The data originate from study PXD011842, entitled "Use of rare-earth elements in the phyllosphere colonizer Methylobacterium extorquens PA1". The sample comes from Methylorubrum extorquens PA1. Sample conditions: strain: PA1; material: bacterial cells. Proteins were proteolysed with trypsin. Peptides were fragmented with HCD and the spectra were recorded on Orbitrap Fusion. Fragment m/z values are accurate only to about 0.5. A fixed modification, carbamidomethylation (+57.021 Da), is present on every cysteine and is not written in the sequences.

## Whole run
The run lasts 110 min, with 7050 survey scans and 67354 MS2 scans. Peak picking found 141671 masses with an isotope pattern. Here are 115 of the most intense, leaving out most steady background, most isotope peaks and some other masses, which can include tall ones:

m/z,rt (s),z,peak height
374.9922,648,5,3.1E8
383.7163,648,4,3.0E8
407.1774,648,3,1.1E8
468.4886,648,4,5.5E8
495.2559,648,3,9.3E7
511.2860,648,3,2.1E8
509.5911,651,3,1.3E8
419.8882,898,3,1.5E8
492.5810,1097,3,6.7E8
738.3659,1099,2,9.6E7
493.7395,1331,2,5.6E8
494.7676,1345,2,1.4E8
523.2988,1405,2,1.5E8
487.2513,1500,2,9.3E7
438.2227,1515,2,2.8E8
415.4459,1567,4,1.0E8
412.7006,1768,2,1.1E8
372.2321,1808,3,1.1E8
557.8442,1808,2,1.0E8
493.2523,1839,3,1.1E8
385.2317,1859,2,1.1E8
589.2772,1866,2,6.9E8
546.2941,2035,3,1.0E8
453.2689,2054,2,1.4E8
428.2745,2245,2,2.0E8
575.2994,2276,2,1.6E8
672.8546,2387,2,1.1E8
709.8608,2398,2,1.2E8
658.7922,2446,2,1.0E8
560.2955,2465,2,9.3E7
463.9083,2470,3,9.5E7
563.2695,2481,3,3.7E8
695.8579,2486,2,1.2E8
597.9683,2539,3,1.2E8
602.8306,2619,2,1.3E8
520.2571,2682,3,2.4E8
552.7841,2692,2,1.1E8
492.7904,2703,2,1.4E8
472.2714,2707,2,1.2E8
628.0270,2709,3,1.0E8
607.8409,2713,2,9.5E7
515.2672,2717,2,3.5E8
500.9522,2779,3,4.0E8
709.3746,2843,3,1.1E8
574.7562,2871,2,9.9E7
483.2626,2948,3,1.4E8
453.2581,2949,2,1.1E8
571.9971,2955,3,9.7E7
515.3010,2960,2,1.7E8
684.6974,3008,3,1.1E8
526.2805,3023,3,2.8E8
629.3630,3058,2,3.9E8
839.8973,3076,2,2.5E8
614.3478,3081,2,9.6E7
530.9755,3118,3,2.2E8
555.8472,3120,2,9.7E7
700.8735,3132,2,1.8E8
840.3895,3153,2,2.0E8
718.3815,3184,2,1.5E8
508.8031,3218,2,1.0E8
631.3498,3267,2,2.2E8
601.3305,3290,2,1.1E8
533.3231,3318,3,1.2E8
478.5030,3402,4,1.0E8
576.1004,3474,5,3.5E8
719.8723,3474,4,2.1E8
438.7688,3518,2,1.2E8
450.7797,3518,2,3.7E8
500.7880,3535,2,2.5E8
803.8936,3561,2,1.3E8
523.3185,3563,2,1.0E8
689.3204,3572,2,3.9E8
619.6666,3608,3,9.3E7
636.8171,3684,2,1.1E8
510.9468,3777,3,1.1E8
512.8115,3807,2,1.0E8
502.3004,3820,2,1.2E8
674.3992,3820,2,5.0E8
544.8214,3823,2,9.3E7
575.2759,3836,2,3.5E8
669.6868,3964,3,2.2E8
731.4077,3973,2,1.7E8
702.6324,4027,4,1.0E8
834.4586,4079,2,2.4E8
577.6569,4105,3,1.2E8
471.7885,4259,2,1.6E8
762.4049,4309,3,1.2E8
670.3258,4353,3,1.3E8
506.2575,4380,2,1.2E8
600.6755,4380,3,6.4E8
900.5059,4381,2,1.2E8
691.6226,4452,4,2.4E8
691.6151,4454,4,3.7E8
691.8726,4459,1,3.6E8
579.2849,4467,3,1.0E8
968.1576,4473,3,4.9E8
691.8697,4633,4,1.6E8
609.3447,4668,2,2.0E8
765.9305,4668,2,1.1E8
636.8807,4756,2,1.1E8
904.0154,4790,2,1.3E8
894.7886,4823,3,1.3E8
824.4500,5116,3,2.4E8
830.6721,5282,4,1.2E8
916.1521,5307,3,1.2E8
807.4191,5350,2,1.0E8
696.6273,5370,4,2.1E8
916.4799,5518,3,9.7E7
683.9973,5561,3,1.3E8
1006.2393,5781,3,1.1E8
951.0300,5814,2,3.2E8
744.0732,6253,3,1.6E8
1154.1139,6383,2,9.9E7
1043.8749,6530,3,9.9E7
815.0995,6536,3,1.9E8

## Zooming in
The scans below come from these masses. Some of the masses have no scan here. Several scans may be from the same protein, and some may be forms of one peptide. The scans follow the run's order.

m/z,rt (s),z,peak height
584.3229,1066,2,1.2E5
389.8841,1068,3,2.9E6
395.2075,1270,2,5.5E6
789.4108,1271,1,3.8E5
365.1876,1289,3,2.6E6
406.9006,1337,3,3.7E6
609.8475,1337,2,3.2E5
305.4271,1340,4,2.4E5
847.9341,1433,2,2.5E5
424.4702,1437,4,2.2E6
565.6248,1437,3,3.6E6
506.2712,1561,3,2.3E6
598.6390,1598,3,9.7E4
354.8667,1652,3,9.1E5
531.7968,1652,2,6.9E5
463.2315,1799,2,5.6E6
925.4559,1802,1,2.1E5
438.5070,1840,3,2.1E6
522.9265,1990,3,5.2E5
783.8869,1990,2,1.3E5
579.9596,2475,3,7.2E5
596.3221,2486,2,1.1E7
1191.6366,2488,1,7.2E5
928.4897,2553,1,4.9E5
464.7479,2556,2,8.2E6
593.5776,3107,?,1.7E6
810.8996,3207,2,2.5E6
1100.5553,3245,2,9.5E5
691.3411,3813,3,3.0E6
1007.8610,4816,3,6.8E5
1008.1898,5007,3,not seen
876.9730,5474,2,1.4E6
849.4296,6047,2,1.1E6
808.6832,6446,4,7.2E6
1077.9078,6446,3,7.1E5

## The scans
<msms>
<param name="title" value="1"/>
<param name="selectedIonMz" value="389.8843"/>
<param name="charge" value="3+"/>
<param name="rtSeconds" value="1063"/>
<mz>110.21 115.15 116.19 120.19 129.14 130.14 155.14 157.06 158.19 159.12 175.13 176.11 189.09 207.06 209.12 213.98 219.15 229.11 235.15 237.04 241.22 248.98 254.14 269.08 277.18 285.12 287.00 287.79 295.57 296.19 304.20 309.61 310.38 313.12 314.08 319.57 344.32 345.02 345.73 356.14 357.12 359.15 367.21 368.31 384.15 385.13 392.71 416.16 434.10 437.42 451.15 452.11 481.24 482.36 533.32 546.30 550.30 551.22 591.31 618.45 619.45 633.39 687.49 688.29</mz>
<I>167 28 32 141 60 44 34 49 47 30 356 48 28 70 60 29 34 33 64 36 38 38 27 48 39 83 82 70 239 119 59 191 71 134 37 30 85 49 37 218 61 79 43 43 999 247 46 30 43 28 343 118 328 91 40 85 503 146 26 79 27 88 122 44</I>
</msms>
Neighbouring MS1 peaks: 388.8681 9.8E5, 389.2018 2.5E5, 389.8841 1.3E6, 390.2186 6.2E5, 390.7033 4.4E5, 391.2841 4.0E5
Peptide call: RGVAPHVFER, probability 99%
Protein: Acyl CoA:acetate/3-ketoacid CoA transferase (KEC54_11815, A0A1P8QV87, Methylorubrum extorquens)
Explained peaks: y1 (175.13), y2 (304.20), y3 (451.15), y4 (550.30), y5 (687.49), y5++ (344.32), y6++ (392.71), b2 (213.98), b3 (313.12), b5 (481.24), b6 (618.45), b6++ (309.61), b3-NH3 (296.19), a1 (129.14), a3 (285.12), a4 (356.14), imm(H) (110.21), imm(F) (120.19), y3 isotope (452.11), b5 isotope (482.36), y4 isotope (551.22), b6 isotope (619.45), y5 isotope (688.29)

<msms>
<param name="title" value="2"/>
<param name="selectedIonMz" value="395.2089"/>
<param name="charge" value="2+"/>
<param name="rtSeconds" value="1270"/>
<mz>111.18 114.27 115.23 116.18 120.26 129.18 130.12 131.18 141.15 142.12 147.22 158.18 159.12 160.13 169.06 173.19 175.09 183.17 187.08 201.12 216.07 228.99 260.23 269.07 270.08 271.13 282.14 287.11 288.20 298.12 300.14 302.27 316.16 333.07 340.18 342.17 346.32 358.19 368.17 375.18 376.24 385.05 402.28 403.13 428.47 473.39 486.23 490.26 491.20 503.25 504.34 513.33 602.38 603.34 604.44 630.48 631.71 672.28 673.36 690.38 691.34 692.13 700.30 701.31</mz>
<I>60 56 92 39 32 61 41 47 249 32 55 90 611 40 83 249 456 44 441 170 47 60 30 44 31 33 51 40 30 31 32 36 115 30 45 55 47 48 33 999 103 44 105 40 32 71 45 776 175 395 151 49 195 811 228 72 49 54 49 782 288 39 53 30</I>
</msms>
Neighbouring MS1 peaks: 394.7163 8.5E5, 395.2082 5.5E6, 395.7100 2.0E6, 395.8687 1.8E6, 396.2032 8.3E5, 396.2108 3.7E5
Peptide call: VSLDAER, probability 99%
Protein: Acyl CoA:acetate/3-ketoacid CoA transferase (KEC54_11815, A0A1P8QV87, Methylorubrum extorquens)
Explained peaks: y1 (175.09), y3 (375.18), y4 (490.26), y5 (603.34), y6 (690.38), b2 (187.08), b3 (300.14), b5 (486.23), y1-NH3 (158.18), y2-NH3 (287.11), y3-NH3 (358.19), b2-H2O (169.06), b3-H2O (282.14), a2 (159.12), y3 isotope (376.24), y4 isotope (491.20), y5 isotope (604.44), y6 isotope (691.34)

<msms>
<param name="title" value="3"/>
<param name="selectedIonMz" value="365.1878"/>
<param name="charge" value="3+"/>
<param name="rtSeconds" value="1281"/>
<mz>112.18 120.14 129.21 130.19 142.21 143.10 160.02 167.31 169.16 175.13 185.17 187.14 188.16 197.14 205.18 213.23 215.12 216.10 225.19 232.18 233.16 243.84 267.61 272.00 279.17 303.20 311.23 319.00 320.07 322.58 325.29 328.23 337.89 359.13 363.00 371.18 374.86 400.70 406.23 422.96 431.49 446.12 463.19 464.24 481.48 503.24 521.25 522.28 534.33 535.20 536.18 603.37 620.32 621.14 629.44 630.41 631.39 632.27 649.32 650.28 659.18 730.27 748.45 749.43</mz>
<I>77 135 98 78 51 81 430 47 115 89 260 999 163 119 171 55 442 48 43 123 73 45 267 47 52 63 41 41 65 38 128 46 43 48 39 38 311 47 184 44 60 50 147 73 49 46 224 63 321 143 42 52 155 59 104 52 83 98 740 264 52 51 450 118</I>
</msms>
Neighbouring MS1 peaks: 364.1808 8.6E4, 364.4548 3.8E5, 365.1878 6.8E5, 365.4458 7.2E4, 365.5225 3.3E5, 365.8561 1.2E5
Peptide call: MTIVDACRK, probability 99%
Protein: Acyl CoA:acetate/3-ketoacid CoA transferase (KEC54_11815, A0A1P8QV87, Methylorubrum extorquens)
Explained peaks: y2 (303.20), y3 (463.19), y3++ (232.18), y4 (534.33), y4++ (267.61), y5 (649.32), y5++ (325.29), y6 (748.45), y6++ (374.86), y7++ (431.49), b6 (631.39), y1-H2O (129.21), y5-NH3 (632.27), b2-H2O (215.12), b3-H2O (328.23), a2 (205.18), y4 isotope (535.20), y5 isotope (650.28), y6 isotope (749.43)

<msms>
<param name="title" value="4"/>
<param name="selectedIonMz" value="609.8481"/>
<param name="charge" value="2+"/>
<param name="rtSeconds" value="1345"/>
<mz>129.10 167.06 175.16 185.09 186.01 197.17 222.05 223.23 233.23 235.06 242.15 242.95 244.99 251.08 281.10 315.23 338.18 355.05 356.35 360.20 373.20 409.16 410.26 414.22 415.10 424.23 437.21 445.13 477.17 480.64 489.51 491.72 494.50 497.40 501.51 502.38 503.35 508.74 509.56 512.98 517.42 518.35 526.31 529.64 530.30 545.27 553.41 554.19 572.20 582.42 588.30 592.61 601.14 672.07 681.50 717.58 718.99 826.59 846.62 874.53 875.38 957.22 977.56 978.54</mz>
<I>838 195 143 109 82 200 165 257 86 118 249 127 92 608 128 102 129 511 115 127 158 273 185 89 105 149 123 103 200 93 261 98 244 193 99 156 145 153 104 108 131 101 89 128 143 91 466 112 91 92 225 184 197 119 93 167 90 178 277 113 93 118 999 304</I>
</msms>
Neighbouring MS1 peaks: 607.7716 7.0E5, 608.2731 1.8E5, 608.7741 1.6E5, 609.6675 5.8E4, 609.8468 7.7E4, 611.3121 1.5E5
Peptide call: LKMEEALTKR, probability 99%
Protein: Acyl CoA:acetate/3-ketoacid CoA transferase (KEC54_11815, A0A1P8QV87, Methylorubrum extorquens)
Explained peaks: y1 (175.16), y4 (517.42), y5 (588.30), y6 (717.58), y7 (846.62), y8 (977.56), y8++ (489.51), y9++ (553.41), b2 (242.15), b3 (373.20), b4 (502.38), b3-NH3 (356.35), p-H2O++ (601.14), y8 isotope (978.54)

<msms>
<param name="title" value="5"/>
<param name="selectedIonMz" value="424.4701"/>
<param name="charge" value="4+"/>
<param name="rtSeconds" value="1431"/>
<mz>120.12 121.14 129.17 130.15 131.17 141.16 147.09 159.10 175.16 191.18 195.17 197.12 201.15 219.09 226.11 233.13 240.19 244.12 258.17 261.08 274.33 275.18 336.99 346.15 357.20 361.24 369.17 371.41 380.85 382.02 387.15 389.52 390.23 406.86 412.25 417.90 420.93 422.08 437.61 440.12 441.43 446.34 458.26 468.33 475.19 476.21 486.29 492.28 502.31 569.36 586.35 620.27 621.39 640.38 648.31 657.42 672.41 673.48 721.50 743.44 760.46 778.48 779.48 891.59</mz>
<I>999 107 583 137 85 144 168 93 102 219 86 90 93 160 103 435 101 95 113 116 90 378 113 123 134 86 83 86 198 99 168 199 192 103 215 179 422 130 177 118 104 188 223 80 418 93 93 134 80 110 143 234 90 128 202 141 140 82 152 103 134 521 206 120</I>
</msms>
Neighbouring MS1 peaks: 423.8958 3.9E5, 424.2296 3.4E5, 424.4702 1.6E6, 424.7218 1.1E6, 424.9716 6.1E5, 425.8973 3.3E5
Peptide call: KEEAQAFLGTTEDKK, probability 99%
Protein: Acyl CoA:acetate/3-ketoacid CoA transferase (KEC54_11815, A0A1P8QV87, Methylorubrum extorquens)
Explained peaks: y1 (147.09), y2 (275.18), y3 (390.23), y5 (620.27), y6 (721.50), y7 (778.48), y8++ (446.34), b2 (258.17), b3 (387.15), b4 (458.26), b5 (586.35), y1-H2O (129.17), b3-H2O (369.17), imm(F) (120.12), y5 isotope (621.39), y7 isotope (779.48)

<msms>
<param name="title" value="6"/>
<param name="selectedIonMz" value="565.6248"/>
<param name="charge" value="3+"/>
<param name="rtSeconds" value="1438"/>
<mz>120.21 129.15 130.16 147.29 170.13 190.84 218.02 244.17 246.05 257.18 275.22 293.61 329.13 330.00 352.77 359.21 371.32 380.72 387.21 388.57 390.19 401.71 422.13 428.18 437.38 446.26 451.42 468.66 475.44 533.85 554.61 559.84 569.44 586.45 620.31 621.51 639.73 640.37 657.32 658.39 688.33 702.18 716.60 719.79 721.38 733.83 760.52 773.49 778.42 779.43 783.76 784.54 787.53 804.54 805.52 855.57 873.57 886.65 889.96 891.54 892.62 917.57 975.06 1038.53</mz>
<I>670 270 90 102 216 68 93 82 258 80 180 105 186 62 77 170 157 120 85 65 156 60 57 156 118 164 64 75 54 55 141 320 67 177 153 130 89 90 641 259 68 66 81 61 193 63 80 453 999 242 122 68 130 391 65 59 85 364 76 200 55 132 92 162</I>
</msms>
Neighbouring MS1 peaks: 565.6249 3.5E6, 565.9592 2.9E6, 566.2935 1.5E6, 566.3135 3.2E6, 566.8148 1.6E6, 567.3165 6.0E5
Same neutral mass as scan 5, at another charge and at about the same time. Shared peaks include scan 5's b3, y2, y5, y6, y7 and y8++.
Peptide call: KEEAQAFLGTTEDKK, probability 99%
Protein: Acyl CoA:acetate/3-ketoacid CoA transferase (KEC54_11815, A0A1P8QV87, Methylorubrum extorquens)
Explained peaks: y2 (275.22), y5 (620.31), y6 (721.38), y7 (778.42), y8 (891.54), y8++ (446.26), y9 (1038.53), y14++ (783.76), b3 (387.21), b5++ (293.61), b6 (657.32), b6++ (329.13), b7 (804.54), b8 (917.57), y1-H2O (129.15), y2-H2O (257.18), y7-H2O++ (380.72), b6-NH3 (640.37), a3 (359.21), y3 or y7++ (390.19), y8-H2O++ or y12+++ (437.38), p-H2O+++ (559.84), imm(F) (120.21), b6 isotope (658.39), y7 isotope (779.43), b7 isotope (805.52), y8 isotope (892.62)

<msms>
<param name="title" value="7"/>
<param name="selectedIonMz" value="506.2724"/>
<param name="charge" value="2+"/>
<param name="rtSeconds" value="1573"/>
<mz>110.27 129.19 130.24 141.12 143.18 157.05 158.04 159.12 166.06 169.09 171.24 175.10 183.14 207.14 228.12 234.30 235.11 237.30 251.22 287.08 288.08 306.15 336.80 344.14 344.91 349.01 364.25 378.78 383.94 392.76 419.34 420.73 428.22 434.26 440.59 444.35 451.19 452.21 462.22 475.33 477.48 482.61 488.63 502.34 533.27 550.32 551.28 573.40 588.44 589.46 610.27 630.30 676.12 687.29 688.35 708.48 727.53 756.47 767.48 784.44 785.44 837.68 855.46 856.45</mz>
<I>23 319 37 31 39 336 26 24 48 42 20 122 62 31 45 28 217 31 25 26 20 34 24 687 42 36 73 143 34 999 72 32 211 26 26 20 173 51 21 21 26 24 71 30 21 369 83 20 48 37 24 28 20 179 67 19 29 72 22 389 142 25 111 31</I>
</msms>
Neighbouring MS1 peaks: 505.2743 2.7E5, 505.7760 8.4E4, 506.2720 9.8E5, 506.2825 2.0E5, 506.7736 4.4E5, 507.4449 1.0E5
Compared with scan 1, the neutral mass is about 156.10 Da lighter. Recurring here: that scan's y1, y3, y4, y5, y5++ and y6++. Shifted by that mass: that scan's b3 to 157.05 (b2 here), b6 to 462.22 (b5 here).
Peptide call: GVAPHVFER, probability 99%
Protein: Acyl CoA:acetate/3-ketoacid CoA transferase (KEC54_11815, A0A1P8QV87, Methylorubrum extorquens)
Explained peaks: y1 (175.10), y3 (451.19), y4 (550.32), y5 (687.29), y5++ (344.14), y6 (784.44), y6++ (392.76), y7 (855.46), y7++ (428.22), b2 (157.05), b3 (228.12), b5 (462.22), b7 (708.48), y2-NH3 (287.08), a2 (129.19), y3 isotope (452.21), y4 isotope (551.28), y5 isotope (688.35), y6 isotope (785.44), y7 isotope (856.45)

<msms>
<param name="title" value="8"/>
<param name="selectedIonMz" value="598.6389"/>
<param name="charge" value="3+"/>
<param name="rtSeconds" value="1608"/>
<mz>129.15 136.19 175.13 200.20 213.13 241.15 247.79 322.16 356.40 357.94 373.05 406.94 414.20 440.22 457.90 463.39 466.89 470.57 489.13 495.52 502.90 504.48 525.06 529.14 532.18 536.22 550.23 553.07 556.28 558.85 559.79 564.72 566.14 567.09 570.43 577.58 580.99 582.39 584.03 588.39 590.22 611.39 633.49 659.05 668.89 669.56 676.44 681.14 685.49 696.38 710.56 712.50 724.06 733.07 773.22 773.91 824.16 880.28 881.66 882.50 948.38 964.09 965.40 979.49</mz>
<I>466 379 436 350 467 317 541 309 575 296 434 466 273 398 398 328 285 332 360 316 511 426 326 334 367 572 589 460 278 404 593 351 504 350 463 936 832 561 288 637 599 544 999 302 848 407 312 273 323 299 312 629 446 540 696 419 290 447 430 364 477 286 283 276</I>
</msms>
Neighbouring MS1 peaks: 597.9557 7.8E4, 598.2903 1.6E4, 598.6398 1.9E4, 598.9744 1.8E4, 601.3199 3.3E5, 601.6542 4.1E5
Peptide call: EEAQAFLGTTEDKKAR, probability 99%
Protein: Acyl CoA:acetate/3-ketoacid CoA transferase (KEC54_11815, A0A1P8QV87, Methylorubrum extorquens)
Explained peaks: y1 (175.13), y8 (948.38), y10++ (559.79), y11++ (633.49), y12++ (668.89), y13++ (733.07), b5 (529.14), b6 (676.44), b10++ (525.06), y15-H2O++ (824.16)

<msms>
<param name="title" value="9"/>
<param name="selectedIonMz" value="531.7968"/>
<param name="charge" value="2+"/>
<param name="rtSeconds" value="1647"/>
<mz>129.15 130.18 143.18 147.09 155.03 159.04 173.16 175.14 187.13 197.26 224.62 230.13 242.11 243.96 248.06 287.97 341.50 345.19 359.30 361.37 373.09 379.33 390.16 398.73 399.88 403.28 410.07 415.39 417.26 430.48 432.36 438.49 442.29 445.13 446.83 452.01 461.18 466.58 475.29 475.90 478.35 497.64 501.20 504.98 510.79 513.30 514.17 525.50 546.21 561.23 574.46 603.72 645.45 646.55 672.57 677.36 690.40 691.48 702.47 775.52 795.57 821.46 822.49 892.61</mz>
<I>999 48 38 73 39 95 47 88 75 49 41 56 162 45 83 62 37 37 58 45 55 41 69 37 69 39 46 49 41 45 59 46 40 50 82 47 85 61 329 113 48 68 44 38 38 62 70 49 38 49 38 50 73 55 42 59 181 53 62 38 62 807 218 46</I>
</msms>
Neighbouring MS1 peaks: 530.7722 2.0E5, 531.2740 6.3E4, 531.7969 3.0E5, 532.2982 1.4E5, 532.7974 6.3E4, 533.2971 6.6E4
Compared with scan 4, this peptide measures about 156.10 Da lighter. The peaks in common include that scan's b2. Moved by the same mass, divided by the ion's charge: that scan's y4 to 361.37 (y3 here), y5 to 432.36 (y4 here), y7 to 690.40 (y6 here), y8 to 821.46 (y7 here), y9++ to 475.29 (y8++ here).
Peptide call: LKMEEALTK, probability 99%
Protein: Acyl CoA:acetate/3-ketoacid CoA transferase (KEC54_11815, A0A1P8QV87, Methylorubrum extorquens)
Explained peaks: y1 (147.09), y2 (248.06), y3 (361.37), y4 (432.36), y6 (690.40), y7 (821.46), y8++ (475.29), b2 (242.11), b6 (702.47), y1-H2O (129.15), y2-H2O (230.13), a3 (345.19), y6 isotope (691.48), y7 isotope (822.49)

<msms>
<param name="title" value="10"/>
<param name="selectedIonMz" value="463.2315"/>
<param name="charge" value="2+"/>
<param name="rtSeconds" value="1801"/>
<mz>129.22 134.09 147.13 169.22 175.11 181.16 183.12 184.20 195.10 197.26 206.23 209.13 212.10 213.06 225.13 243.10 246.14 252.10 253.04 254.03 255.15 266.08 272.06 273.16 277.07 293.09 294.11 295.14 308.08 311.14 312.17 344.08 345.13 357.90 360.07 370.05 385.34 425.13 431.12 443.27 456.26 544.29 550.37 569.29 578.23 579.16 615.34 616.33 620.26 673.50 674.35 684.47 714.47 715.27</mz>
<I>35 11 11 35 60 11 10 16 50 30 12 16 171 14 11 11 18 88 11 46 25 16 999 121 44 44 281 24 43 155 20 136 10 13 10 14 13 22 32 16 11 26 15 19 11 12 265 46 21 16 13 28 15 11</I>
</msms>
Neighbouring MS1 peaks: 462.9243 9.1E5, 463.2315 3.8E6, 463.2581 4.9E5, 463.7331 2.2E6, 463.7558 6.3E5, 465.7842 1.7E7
Peptide call: NPVPMDPR, probability 98%
Protein: Acyl CoA:acetate/3-ketoacid CoA transferase (KEC54_11815, A0A1P8QV87, Methylorubrum extorquens)
Explained peaks: y1 (175.11), y2 (272.06), y5 (615.34), y5++ (308.08), b2 (212.10), b3 (311.14), b2-NH3 (195.10), b3-H2O (293.09), b3-NH3 (294.11), y5 isotope (616.33)

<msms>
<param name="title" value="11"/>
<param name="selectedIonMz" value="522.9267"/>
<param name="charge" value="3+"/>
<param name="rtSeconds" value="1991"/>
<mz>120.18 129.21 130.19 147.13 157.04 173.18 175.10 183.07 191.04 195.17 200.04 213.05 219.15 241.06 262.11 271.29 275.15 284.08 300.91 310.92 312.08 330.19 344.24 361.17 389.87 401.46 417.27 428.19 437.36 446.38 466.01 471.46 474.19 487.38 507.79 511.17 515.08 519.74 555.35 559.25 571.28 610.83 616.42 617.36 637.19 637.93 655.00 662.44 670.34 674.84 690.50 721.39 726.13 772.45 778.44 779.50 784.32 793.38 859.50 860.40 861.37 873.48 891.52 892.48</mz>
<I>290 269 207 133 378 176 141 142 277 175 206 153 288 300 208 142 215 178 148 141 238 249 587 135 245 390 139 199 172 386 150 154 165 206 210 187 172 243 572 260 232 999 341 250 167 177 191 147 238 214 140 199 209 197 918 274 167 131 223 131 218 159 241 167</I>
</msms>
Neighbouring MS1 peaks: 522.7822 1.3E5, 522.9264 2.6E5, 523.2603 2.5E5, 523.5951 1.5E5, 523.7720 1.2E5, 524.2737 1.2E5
Relative to scan 5, the neutral mass is about 128.09 Da lighter. The peaks in common include that scan's y1, y2, y6, y7 and y8++. Moved by the same mass: that scan's b4 to 330.19 (b3 here).
Peptide call: EEAQAFLGTTEDKK, probability 99%
Protein: Acyl CoA:acetate/3-ketoacid CoA transferase (KEC54_11815, A0A1P8QV87, Methylorubrum extorquens)
Explained peaks: y1 (147.13), y2 (275.15), y6 (721.39), y7 (778.44), y7++ (389.87), y8 (891.52), y8++ (446.38), y9++ (519.74), y10++ (555.35), y12++ (655.00), b3 (330.19), b12-H2O++ (637.93), imm(F) (120.18), y7 isotope (779.50), y8 isotope (892.48)

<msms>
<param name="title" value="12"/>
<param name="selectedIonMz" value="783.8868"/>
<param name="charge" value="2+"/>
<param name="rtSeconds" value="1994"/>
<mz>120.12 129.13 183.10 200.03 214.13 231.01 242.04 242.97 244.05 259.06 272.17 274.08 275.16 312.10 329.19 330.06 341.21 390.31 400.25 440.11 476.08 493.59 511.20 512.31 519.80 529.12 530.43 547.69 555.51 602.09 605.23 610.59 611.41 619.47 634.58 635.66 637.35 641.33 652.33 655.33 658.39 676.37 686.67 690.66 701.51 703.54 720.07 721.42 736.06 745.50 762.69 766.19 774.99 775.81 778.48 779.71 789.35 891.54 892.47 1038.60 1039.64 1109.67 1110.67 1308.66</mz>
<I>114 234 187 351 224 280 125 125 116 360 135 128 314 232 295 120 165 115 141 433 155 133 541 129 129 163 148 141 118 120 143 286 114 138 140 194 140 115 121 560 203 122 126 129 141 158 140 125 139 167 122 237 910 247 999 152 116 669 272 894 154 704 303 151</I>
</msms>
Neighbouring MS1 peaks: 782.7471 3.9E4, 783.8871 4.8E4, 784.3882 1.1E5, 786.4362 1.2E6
Same neutral mass as scan 11, at another charge and at about the same time. Shared peaks include scan 11's y2, y6, y7, y8, y9++, y10++ and y12++.
Peptide call: EEAQAFLGTTEDKK, probability 99%
Protein: Acyl CoA:acetate/3-ketoacid CoA transferase (KEC54_11815, A0A1P8QV87, Methylorubrum extorquens)
Explained peaks: y2 (275.16), y3 (390.31), y6 (721.42), y7 (778.48), y8 (891.54), y9 (1038.60), y9++ (519.80), y10 (1109.67), y10++ (555.51), y11++ (619.47), y12 (1308.66), y12++ (655.33), b2 (259.06), b6 (676.37), b7 (789.35), y1-H2O (129.13), b3-H2O (312.10), b5-H2O (511.20), b6-H2O (658.39), p-H2O++ (774.99), imm(F) (120.12), y8 isotope (892.47), y9 isotope (1039.64), y10 isotope (1110.67)

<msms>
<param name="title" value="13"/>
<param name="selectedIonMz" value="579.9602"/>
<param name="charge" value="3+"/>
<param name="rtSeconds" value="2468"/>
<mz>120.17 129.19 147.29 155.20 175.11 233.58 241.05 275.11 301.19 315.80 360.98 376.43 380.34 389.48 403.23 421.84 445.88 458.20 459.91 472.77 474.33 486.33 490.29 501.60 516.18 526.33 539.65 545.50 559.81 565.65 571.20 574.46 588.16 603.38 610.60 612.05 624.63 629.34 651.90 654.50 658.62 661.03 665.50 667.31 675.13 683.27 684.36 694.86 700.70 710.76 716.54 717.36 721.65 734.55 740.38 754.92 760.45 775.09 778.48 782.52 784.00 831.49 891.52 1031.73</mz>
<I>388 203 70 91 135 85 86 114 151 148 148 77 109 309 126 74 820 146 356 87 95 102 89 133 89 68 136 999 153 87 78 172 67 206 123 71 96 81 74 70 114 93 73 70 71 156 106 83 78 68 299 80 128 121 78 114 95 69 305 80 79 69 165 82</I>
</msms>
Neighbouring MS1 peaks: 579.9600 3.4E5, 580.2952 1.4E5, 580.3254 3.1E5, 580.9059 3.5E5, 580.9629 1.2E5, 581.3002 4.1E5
Compared with scan 6, the neutral mass is about 43.01 Da heavier. Shared peaks include scan 6's y2, y6, y7, y8, y8++ and y14++.
Peptide call: K(carb)EEAQAFLGTTEDKK, probability 50%; (carb)-KEEAQAFLGTTEDKK, probability 35%
Protein: Acyl CoA:acetate/3-ketoacid CoA transferase (KEC54_11815, A0A1P8QV87, Methylorubrum extorquens)
Explained peaks under the best match: y1 (147.29), y2 (275.11), y6 (721.65), y7 (778.48), y7++ (389.48), y8 (891.52), y8++ (445.88), y14++ (784.00), b2 (301.19), b5 (629.34), b10++ (559.81), b12++ (675.13), y1-H2O (129.19), y5-NH3 (603.38), y14-H2O++ (775.09), b6-NH3 (683.27), b11++ or y11-H2O++ (610.60), imm(F) (120.17)

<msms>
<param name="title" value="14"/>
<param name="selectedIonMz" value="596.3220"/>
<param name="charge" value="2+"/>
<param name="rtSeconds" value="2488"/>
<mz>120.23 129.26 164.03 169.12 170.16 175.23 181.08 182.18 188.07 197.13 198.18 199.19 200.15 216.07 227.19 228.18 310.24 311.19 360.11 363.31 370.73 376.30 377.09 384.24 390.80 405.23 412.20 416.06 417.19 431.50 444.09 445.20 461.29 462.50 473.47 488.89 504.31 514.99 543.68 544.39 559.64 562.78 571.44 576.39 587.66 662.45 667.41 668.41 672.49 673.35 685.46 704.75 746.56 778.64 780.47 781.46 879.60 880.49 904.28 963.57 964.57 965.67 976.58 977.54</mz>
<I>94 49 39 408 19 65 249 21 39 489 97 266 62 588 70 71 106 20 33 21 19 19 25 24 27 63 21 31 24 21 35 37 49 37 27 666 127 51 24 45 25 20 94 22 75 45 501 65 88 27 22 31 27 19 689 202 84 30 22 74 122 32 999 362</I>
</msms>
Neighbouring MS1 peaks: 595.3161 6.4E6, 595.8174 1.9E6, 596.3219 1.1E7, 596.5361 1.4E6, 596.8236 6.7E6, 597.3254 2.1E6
Peptide call: SQPVIYVTER, probability 99%
Protein: Acyl CoA:acetate/3-ketoacid CoA transferase (KEC54_11815, A0A1P8QV87, Methylorubrum extorquens)
Explained peaks: y1 (175.23), y3 (405.23), y4 (504.31), y5 (667.41), y6 (780.47), y6++ (390.80), y7 (879.60), y8 (976.58), y8++ (488.89), b2 (216.07), b4 (412.20), b2-NH3 (199.19), a2 (188.07), a4 (384.24), y5 isotope (668.41), y6 isotope (781.46), y7 isotope (880.49), y8 isotope (977.54)

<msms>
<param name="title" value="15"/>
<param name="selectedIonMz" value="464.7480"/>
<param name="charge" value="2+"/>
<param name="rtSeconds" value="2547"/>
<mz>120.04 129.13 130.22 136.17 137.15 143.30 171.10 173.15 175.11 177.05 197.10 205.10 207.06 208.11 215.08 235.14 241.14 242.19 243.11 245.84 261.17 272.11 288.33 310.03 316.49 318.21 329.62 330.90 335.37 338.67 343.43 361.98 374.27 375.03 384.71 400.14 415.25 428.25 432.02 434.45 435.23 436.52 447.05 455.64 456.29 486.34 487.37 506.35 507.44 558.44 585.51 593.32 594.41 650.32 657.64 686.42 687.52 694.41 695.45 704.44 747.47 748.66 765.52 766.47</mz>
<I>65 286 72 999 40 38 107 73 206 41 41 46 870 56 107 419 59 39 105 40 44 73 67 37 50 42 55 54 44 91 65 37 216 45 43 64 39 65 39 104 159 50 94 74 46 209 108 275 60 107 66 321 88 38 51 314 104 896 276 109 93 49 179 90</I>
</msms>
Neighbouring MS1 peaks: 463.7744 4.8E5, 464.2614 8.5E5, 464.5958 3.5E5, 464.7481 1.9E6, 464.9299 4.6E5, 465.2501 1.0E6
Peptide call: YATSAFLR, probability 99%
Protein: Acyl CoA:acetate/3-ketoacid CoA transferase (KEC54_11815, A0A1P8QV87, Methylorubrum extorquens)
Explained peaks: y1 (175.11), y3 (435.23), y4 (506.35), y5 (593.32), y6 (694.41), y7 (765.52), b2 (235.14), y6-H2O++ (338.67), y7-H2O (747.47), y7-H2O++ (374.27), b3-H2O (318.21), a2 (207.06), imm(F) (120.04), y4 isotope (507.44), y5 isotope (594.41), y6 isotope (695.45), y7-H2O isotope (748.66), y7 isotope (766.47)

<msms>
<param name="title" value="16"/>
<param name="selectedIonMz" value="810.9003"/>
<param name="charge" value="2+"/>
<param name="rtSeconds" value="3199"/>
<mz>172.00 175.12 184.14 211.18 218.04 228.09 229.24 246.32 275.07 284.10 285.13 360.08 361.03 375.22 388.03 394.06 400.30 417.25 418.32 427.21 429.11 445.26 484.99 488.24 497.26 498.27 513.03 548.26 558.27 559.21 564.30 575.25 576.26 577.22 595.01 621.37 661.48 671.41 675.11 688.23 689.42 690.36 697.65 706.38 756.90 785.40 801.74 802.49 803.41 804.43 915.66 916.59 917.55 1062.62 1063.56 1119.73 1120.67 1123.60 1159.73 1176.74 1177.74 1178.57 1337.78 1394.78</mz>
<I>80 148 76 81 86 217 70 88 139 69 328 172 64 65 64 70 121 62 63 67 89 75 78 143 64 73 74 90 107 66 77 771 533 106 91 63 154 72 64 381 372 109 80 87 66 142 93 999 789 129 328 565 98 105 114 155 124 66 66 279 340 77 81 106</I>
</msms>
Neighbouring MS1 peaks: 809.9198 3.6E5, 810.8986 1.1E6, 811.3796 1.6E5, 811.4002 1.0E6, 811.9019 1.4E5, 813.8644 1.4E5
Peptide call: LNGCGGFINISQNAR, probability 99%
Protein: Acyl CoA:acetate/3-ketoacid CoA transferase (KEC54_11815, A0A1P8QV87, Methylorubrum extorquens)
Explained peaks: y1 (175.12), y2 (246.32), y3 (360.08), y4 (488.24), y5 (575.25), y6 (688.23), y7 (802.49), y8 (915.66), y9 (1062.62), y10 (1119.73), y11 (1176.74), y13++ (697.65), b2 (228.09), b3 (285.13), b4 (445.26), b7 (706.38), y5-NH3 (558.27), y6-NH3 (671.41), y7-NH3 (785.40), y11-NH3 (1159.73), b2-NH3 (211.18), b4-H2O (427.21), b5-NH3 (484.99), a4 (417.25), p-H2O++ (801.74), y10 isotope (1120.67)

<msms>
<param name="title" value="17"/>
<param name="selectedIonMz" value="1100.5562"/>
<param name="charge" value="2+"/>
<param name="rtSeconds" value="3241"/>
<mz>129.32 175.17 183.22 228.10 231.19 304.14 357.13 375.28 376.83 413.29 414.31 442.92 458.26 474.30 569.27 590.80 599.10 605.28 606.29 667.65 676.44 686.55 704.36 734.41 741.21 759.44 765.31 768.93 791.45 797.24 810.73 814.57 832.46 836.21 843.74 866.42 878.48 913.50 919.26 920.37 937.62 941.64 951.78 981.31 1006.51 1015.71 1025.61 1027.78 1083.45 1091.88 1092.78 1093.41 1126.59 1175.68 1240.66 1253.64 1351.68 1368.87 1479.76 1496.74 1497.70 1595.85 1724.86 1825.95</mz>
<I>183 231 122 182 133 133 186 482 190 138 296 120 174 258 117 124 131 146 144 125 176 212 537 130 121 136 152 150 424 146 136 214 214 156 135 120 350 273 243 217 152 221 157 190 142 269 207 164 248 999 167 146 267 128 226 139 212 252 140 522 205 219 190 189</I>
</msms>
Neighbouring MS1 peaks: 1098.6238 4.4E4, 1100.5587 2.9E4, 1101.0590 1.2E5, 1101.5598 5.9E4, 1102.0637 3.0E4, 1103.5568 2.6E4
Peptide call: KFVTEVQQNTFSGPYAVER, probability 99%
Protein: Acyl CoA:acetate/3-ketoacid CoA transferase (KEC54_11815, A0A1P8QV87, Methylorubrum extorquens)
Explained peaks: y1 (175.17), y2 (304.14), y4 (474.30), y6 (734.41), y7 (791.45), y8 (878.48), y9 (1025.61), y10 (1126.59), y11 (1240.66), y13 (1496.74), y14 (1595.85), y15 (1724.86), y16 (1825.95), y16++ (913.50), b3 (375.28), b5 (605.28), b6 (704.36), b7 (832.46), b10 (1175.68), y12-NH3 (1351.68), y13-NH3 (1479.76), b4-H2O (458.26), b6-H2O (686.55), b7-H2O (814.57), a6 (676.44), p-H2O++ (1091.88), y13 isotope (1497.70)

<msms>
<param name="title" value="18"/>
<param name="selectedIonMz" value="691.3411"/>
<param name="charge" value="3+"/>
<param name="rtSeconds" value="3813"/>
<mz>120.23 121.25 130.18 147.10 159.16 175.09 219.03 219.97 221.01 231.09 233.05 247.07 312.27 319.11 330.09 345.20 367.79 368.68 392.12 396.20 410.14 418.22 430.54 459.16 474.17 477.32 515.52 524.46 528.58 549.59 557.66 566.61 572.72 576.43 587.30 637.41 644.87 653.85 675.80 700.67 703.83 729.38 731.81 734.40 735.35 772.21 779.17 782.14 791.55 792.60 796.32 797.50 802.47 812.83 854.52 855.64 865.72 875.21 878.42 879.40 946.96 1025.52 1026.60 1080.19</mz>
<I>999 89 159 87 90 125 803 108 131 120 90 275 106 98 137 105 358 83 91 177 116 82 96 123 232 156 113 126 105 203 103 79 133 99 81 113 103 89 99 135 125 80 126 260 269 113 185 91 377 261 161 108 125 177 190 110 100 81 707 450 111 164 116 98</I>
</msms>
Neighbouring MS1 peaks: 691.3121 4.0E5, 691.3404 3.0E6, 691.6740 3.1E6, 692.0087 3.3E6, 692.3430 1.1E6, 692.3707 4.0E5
Against scan 17, this peptide measures about 128.10 Da lighter. Recurring here: that scan's y1, y4, y6, y7, y8 and y9. Moved by the same mass: scan 17's b3 to 247.07 (b2 here), b5 to 477.32 (b4 here), b6 to 576.43 (b5 here).
Peptide call: FVTEVQQNTFSGPYAVER, probability 99%
Protein: Acyl CoA:acetate/3-ketoacid CoA transferase (KEC54_11815, A0A1P8QV87, Methylorubrum extorquens)
Explained peaks: y1 (175.09), y4 (474.17), y5 (637.41), y6 (734.40), y6++ (367.79), y7 (791.55), y8 (878.42), y9 (1025.52), b2 (247.07), b4 (477.32), b5 (576.43), b9++ (524.46), b4-H2O (459.16), a2 (219.03), imm(F) (120.23), y8 isotope (879.40), y9 isotope (1026.60)

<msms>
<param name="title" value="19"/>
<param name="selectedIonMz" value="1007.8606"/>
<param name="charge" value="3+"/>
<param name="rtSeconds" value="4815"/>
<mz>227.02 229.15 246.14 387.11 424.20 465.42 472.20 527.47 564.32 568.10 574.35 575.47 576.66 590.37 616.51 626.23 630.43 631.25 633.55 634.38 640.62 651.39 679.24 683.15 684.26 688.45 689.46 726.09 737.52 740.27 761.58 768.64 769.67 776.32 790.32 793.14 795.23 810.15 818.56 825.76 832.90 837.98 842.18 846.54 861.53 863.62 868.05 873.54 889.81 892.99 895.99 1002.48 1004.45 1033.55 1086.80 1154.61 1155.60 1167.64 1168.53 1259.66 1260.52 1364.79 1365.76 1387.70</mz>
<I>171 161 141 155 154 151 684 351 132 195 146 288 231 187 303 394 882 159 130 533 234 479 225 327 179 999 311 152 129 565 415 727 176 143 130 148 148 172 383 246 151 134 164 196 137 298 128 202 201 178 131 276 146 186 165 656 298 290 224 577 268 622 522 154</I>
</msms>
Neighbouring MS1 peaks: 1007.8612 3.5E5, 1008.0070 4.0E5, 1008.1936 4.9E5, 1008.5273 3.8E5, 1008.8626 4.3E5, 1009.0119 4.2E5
Peptide call: RAAFELPPNGVVNLGVGAPEGISSVANEEK, probability 99%
Protein: Acyl CoA:acetate/3-ketoacid CoA transferase (KEC54_11815, A0A1P8QV87, Methylorubrum extorquens)
Explained peaks: y5 (590.37), y6 (689.46), y7 (776.32), y8 (863.62), y10 (1033.55), y12 (1259.66), y12++ (630.43), y14 (1387.70), b5 (575.47), b6 (688.45), b10++ (527.47), b14++ (740.27), b15++ (768.64), b28-H2O++ (1364.79), b17++ or y8-NH3 (846.54), y12 isotope (1260.52)

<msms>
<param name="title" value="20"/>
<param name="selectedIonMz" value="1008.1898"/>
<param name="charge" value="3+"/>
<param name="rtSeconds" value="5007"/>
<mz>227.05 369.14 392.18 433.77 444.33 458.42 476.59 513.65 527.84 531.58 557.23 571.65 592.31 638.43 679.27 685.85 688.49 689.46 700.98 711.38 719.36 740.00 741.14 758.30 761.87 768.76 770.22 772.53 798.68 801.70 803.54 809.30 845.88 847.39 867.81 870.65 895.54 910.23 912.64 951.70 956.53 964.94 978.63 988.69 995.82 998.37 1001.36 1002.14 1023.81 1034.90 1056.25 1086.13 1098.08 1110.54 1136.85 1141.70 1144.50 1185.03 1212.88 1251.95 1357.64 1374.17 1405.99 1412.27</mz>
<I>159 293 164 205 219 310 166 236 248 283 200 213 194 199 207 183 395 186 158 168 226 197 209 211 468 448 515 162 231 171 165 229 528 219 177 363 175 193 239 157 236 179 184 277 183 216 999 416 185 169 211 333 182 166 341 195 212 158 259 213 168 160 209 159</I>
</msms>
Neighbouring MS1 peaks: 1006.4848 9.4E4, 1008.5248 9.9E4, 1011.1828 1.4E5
Peptide call: unassigned

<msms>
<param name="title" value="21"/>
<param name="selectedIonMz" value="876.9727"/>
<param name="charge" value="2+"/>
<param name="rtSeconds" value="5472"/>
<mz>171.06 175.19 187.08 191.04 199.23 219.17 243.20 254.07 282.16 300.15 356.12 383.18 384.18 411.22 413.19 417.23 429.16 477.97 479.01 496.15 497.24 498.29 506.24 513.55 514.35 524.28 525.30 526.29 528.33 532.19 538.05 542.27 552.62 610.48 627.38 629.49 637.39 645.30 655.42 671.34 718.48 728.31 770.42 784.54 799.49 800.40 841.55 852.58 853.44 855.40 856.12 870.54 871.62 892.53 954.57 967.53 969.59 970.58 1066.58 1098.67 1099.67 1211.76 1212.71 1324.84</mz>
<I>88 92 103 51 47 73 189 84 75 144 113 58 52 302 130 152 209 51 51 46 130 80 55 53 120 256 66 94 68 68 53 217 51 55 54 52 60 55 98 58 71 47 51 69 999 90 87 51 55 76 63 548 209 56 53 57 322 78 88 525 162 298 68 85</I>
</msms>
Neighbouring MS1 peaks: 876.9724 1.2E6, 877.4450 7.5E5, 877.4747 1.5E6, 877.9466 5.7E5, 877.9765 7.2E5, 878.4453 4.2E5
Peptide call: EGLELIEVAPGIDIER, probability 99%
Protein: Acyl CoA:acetate/3-ketoacid CoA transferase (KEC54_11815, A0A1P8QV87, Methylorubrum extorquens)
Explained peaks: y1 (175.19), y3 (417.23), y4 (532.19), y5 (645.30), y7 (799.49), y8 (870.54), y9 (969.59), y10 (1098.67), y11 (1211.76), y12 (1324.84), b2 (187.08), b3 (300.15), b4 (429.16), b5 (542.27), b6 (655.42), b7 (784.54), b9 (954.57), y8-H2O (852.58), y8-NH3 (853.44), y13-H2O++ (718.48), b3-H2O (282.16), b4-H2O (411.22), b5-H2O (524.28), b6-H2O (637.39), a5 or y4-H2O (514.35), y7 isotope (800.40), y8 isotope (871.62), y9 isotope (970.58), y10 isotope (1099.67), y11 isotope (1212.71)

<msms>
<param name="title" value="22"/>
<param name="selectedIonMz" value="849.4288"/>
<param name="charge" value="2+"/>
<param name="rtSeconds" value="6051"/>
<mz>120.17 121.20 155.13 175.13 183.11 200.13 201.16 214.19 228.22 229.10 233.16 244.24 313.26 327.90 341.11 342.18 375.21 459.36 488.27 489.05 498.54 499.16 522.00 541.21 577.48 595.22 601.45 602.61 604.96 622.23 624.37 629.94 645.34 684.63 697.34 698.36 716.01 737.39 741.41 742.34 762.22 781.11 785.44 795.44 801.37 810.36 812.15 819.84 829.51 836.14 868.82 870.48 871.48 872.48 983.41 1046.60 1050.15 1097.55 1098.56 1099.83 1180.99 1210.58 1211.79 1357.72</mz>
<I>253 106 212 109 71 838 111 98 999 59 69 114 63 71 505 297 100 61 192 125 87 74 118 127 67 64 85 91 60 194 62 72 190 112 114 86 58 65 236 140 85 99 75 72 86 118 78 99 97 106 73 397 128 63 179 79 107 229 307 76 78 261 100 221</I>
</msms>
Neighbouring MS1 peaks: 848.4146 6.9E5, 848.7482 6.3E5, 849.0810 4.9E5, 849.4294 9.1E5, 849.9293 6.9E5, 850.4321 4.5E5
Peptide call: NILFINLEGWYCR, probability 99%
Protein: Acyl CoA:acetate/3-ketoacid CoA transferase (KEC54_11815, A0A1P8QV87, Methylorubrum extorquens)
Explained peaks: y1 (175.13), y5 (741.41), y6 (870.48), y7 (983.41), y8 (1097.55), y9 (1210.58), y10 (1357.72), b2 (228.22), b3 (341.11), b4 (488.27), b5 (601.45), b6-H2O (697.34), a2 (200.13), a3 (313.26), imm(F) (120.17), y5 isotope (742.34), y6 isotope (871.48)

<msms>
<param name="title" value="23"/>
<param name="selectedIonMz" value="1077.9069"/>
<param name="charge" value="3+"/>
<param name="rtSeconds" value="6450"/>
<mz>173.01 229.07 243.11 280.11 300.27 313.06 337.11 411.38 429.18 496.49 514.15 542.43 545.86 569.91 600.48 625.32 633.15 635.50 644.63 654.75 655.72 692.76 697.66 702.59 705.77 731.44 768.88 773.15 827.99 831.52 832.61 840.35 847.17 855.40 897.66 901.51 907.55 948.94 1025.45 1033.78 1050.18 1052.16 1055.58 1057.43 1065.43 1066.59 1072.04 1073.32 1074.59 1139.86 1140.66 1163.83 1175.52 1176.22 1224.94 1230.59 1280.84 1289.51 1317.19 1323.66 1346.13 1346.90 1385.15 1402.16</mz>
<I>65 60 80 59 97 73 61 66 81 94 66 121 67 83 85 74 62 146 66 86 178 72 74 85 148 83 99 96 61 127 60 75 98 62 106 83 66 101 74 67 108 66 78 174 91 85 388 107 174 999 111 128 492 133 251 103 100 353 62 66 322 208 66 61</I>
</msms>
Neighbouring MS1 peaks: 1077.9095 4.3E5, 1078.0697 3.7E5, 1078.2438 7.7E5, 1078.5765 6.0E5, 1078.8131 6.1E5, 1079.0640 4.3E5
Compared with scan 21, the neutral mass is about 1478.77 Da heavier. Recurring here: scan 21's b3, b5 and b6.
Peptide call: EGLELIEVAPGIDIERDILAHMDFAPIVR, probability 90%
Protein: Acyl CoA:acetate/3-ketoacid CoA transferase (KEC54_11815, A0A1P8QV87, Methylorubrum extorquens)
Explained peaks: y4++ (243.11), y6 (702.59), y16+++ (633.15), y20++ (1139.86), y21++ (1175.52), y22++ (1224.94), y23++ (1289.51), y24++ (1346.13), b3 (300.27), b5 (542.43), b6 (655.72), b4-H2O (411.38), b10-H2O (1033.78), b20-H2O++ (1065.43), y16++ or y8 (948.94), p-H2O+++ (1072.04)

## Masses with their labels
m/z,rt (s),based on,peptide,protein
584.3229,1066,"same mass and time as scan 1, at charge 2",RGVAPHVFER,Acyl CoA:acetate/3-ketoacid CoA transferase (A0A1P8QV87)
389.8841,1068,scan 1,RGVAPHVFER,Acyl CoA:acetate/3-ketoacid CoA transferase (A0A1P8QV87)
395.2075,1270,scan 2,VSLDAER,Acyl CoA:acetate/3-ketoacid CoA transferase (A0A1P8QV87)
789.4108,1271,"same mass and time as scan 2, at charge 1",VSLDAER,Acyl CoA:acetate/3-ketoacid CoA transferase (A0A1P8QV87)
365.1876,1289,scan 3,MTIVDACRK,Acyl CoA:acetate/3-ketoacid CoA transferase (A0A1P8QV87)
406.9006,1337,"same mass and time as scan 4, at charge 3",LKMEEALTKR,Acyl CoA:acetate/3-ketoacid CoA transferase (A0A1P8QV87)
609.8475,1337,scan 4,LKMEEALTKR,Acyl CoA:acetate/3-ketoacid CoA transferase (A0A1P8QV87)
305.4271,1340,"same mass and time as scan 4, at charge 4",LKMEEALTKR,Acyl CoA:acetate/3-ketoacid CoA transferase (A0A1P8QV87)
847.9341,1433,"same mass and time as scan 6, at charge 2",KEEAQAFLGTTEDKK,Acyl CoA:acetate/3-ketoacid CoA transferase (A0A1P8QV87)
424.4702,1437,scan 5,KEEAQAFLGTTEDKK,Acyl CoA:acetate/3-ketoacid CoA transferase (A0A1P8QV87)
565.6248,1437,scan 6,KEEAQAFLGTTEDKK,Acyl CoA:acetate/3-ketoacid CoA transferase (A0A1P8QV87)
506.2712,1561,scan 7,GVAPHVFER,Acyl CoA:acetate/3-ketoacid CoA transferase (A0A1P8QV87)
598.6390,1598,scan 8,EEAQAFLGTTEDKKAR,Acyl CoA:acetate/3-ketoacid CoA transferase (A0A1P8QV87)
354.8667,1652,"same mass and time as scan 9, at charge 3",LKMEEALTK,Acyl CoA:acetate/3-ketoacid CoA transferase (A0A1P8QV87)
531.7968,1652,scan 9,LKMEEALTK,Acyl CoA:acetate/3-ketoacid CoA transferase (A0A1P8QV87)
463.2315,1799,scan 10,NPVPMDPR,Acyl CoA:acetate/3-ketoacid CoA transferase (A0A1P8QV87)
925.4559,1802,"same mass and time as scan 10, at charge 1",NPVPMDPR,Acyl CoA:acetate/3-ketoacid CoA transferase (A0A1P8QV87)
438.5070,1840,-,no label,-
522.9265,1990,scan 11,EEAQAFLGTTEDKK,Acyl CoA:acetate/3-ketoacid CoA transferase (A0A1P8QV87)
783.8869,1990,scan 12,EEAQAFLGTTEDKK,Acyl CoA:acetate/3-ketoacid CoA transferase (A0A1P8QV87)
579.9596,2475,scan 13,K(carb)EEAQAFLGTTEDKK (site uncertain),Acyl CoA:acetate/3-ketoacid CoA transferase (A0A1P8QV87)
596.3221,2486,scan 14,SQPVIYVTER,Acyl CoA:acetate/3-ketoacid CoA transferase (A0A1P8QV87)
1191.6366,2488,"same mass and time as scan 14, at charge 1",SQPVIYVTER,Acyl CoA:acetate/3-ketoacid CoA transferase (A0A1P8QV87)
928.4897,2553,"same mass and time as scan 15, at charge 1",YATSAFLR,Acyl CoA:acetate/3-ketoacid CoA transferase (A0A1P8QV87)
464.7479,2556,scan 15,YATSAFLR,Acyl CoA:acetate/3-ketoacid CoA transferase (A0A1P8QV87)
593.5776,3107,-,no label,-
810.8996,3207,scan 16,LNGCGGFINISQNAR,Acyl CoA:acetate/3-ketoacid CoA transferase (A0A1P8QV87)
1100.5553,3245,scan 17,KFVTEVQQNTFSGPYAVER,Acyl CoA:acetate/3-ketoacid CoA transferase (A0A1P8QV87)
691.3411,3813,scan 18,FVTEVQQNTFSGPYAVER,Acyl CoA:acetate/3-ketoacid CoA transferase (A0A1P8QV87)
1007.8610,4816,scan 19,RAAFELPPNGVVNLGVGAPEGISSVANEEK,Acyl CoA:acetate/3-ketoacid CoA transferase (A0A1P8QV87)
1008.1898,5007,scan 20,no label,-
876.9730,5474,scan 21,EGLELIEVAPGIDIER,Acyl CoA:acetate/3-ketoacid CoA transferase (A0A1P8QV87)
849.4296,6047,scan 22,NILFINLEGWYCR,Acyl CoA:acetate/3-ketoacid CoA transferase (A0A1P8QV87)
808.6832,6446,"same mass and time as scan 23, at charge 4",EGLELIEVAPGIDIERDILAHMDFAPIVR,Acyl CoA:acetate/3-ketoacid CoA transferase (A0A1P8QV87)
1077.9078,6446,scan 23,EGLELIEVAPGIDIERDILAHMDFAPIVR,Acyl CoA:acetate/3-ketoacid CoA transferase (A0A1P8QV87)

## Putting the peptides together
- Scans 1, 2, 3, 4, 5, 6, 7, 8, 9, 10, 11, 12, 13, 14, 15, 16, 17, 18, 19, 21, 22 and 23: 19 peptides of Acyl CoA:acetate/3-ketoacid CoA transferase (KEC54_11815, A0A1P8QV87, Methylorubrum extorquens). These scans cover residues 285-314, 387-401, 433-461, 469-505, 527-546, 556-564 and 606-649 of its 660 residues.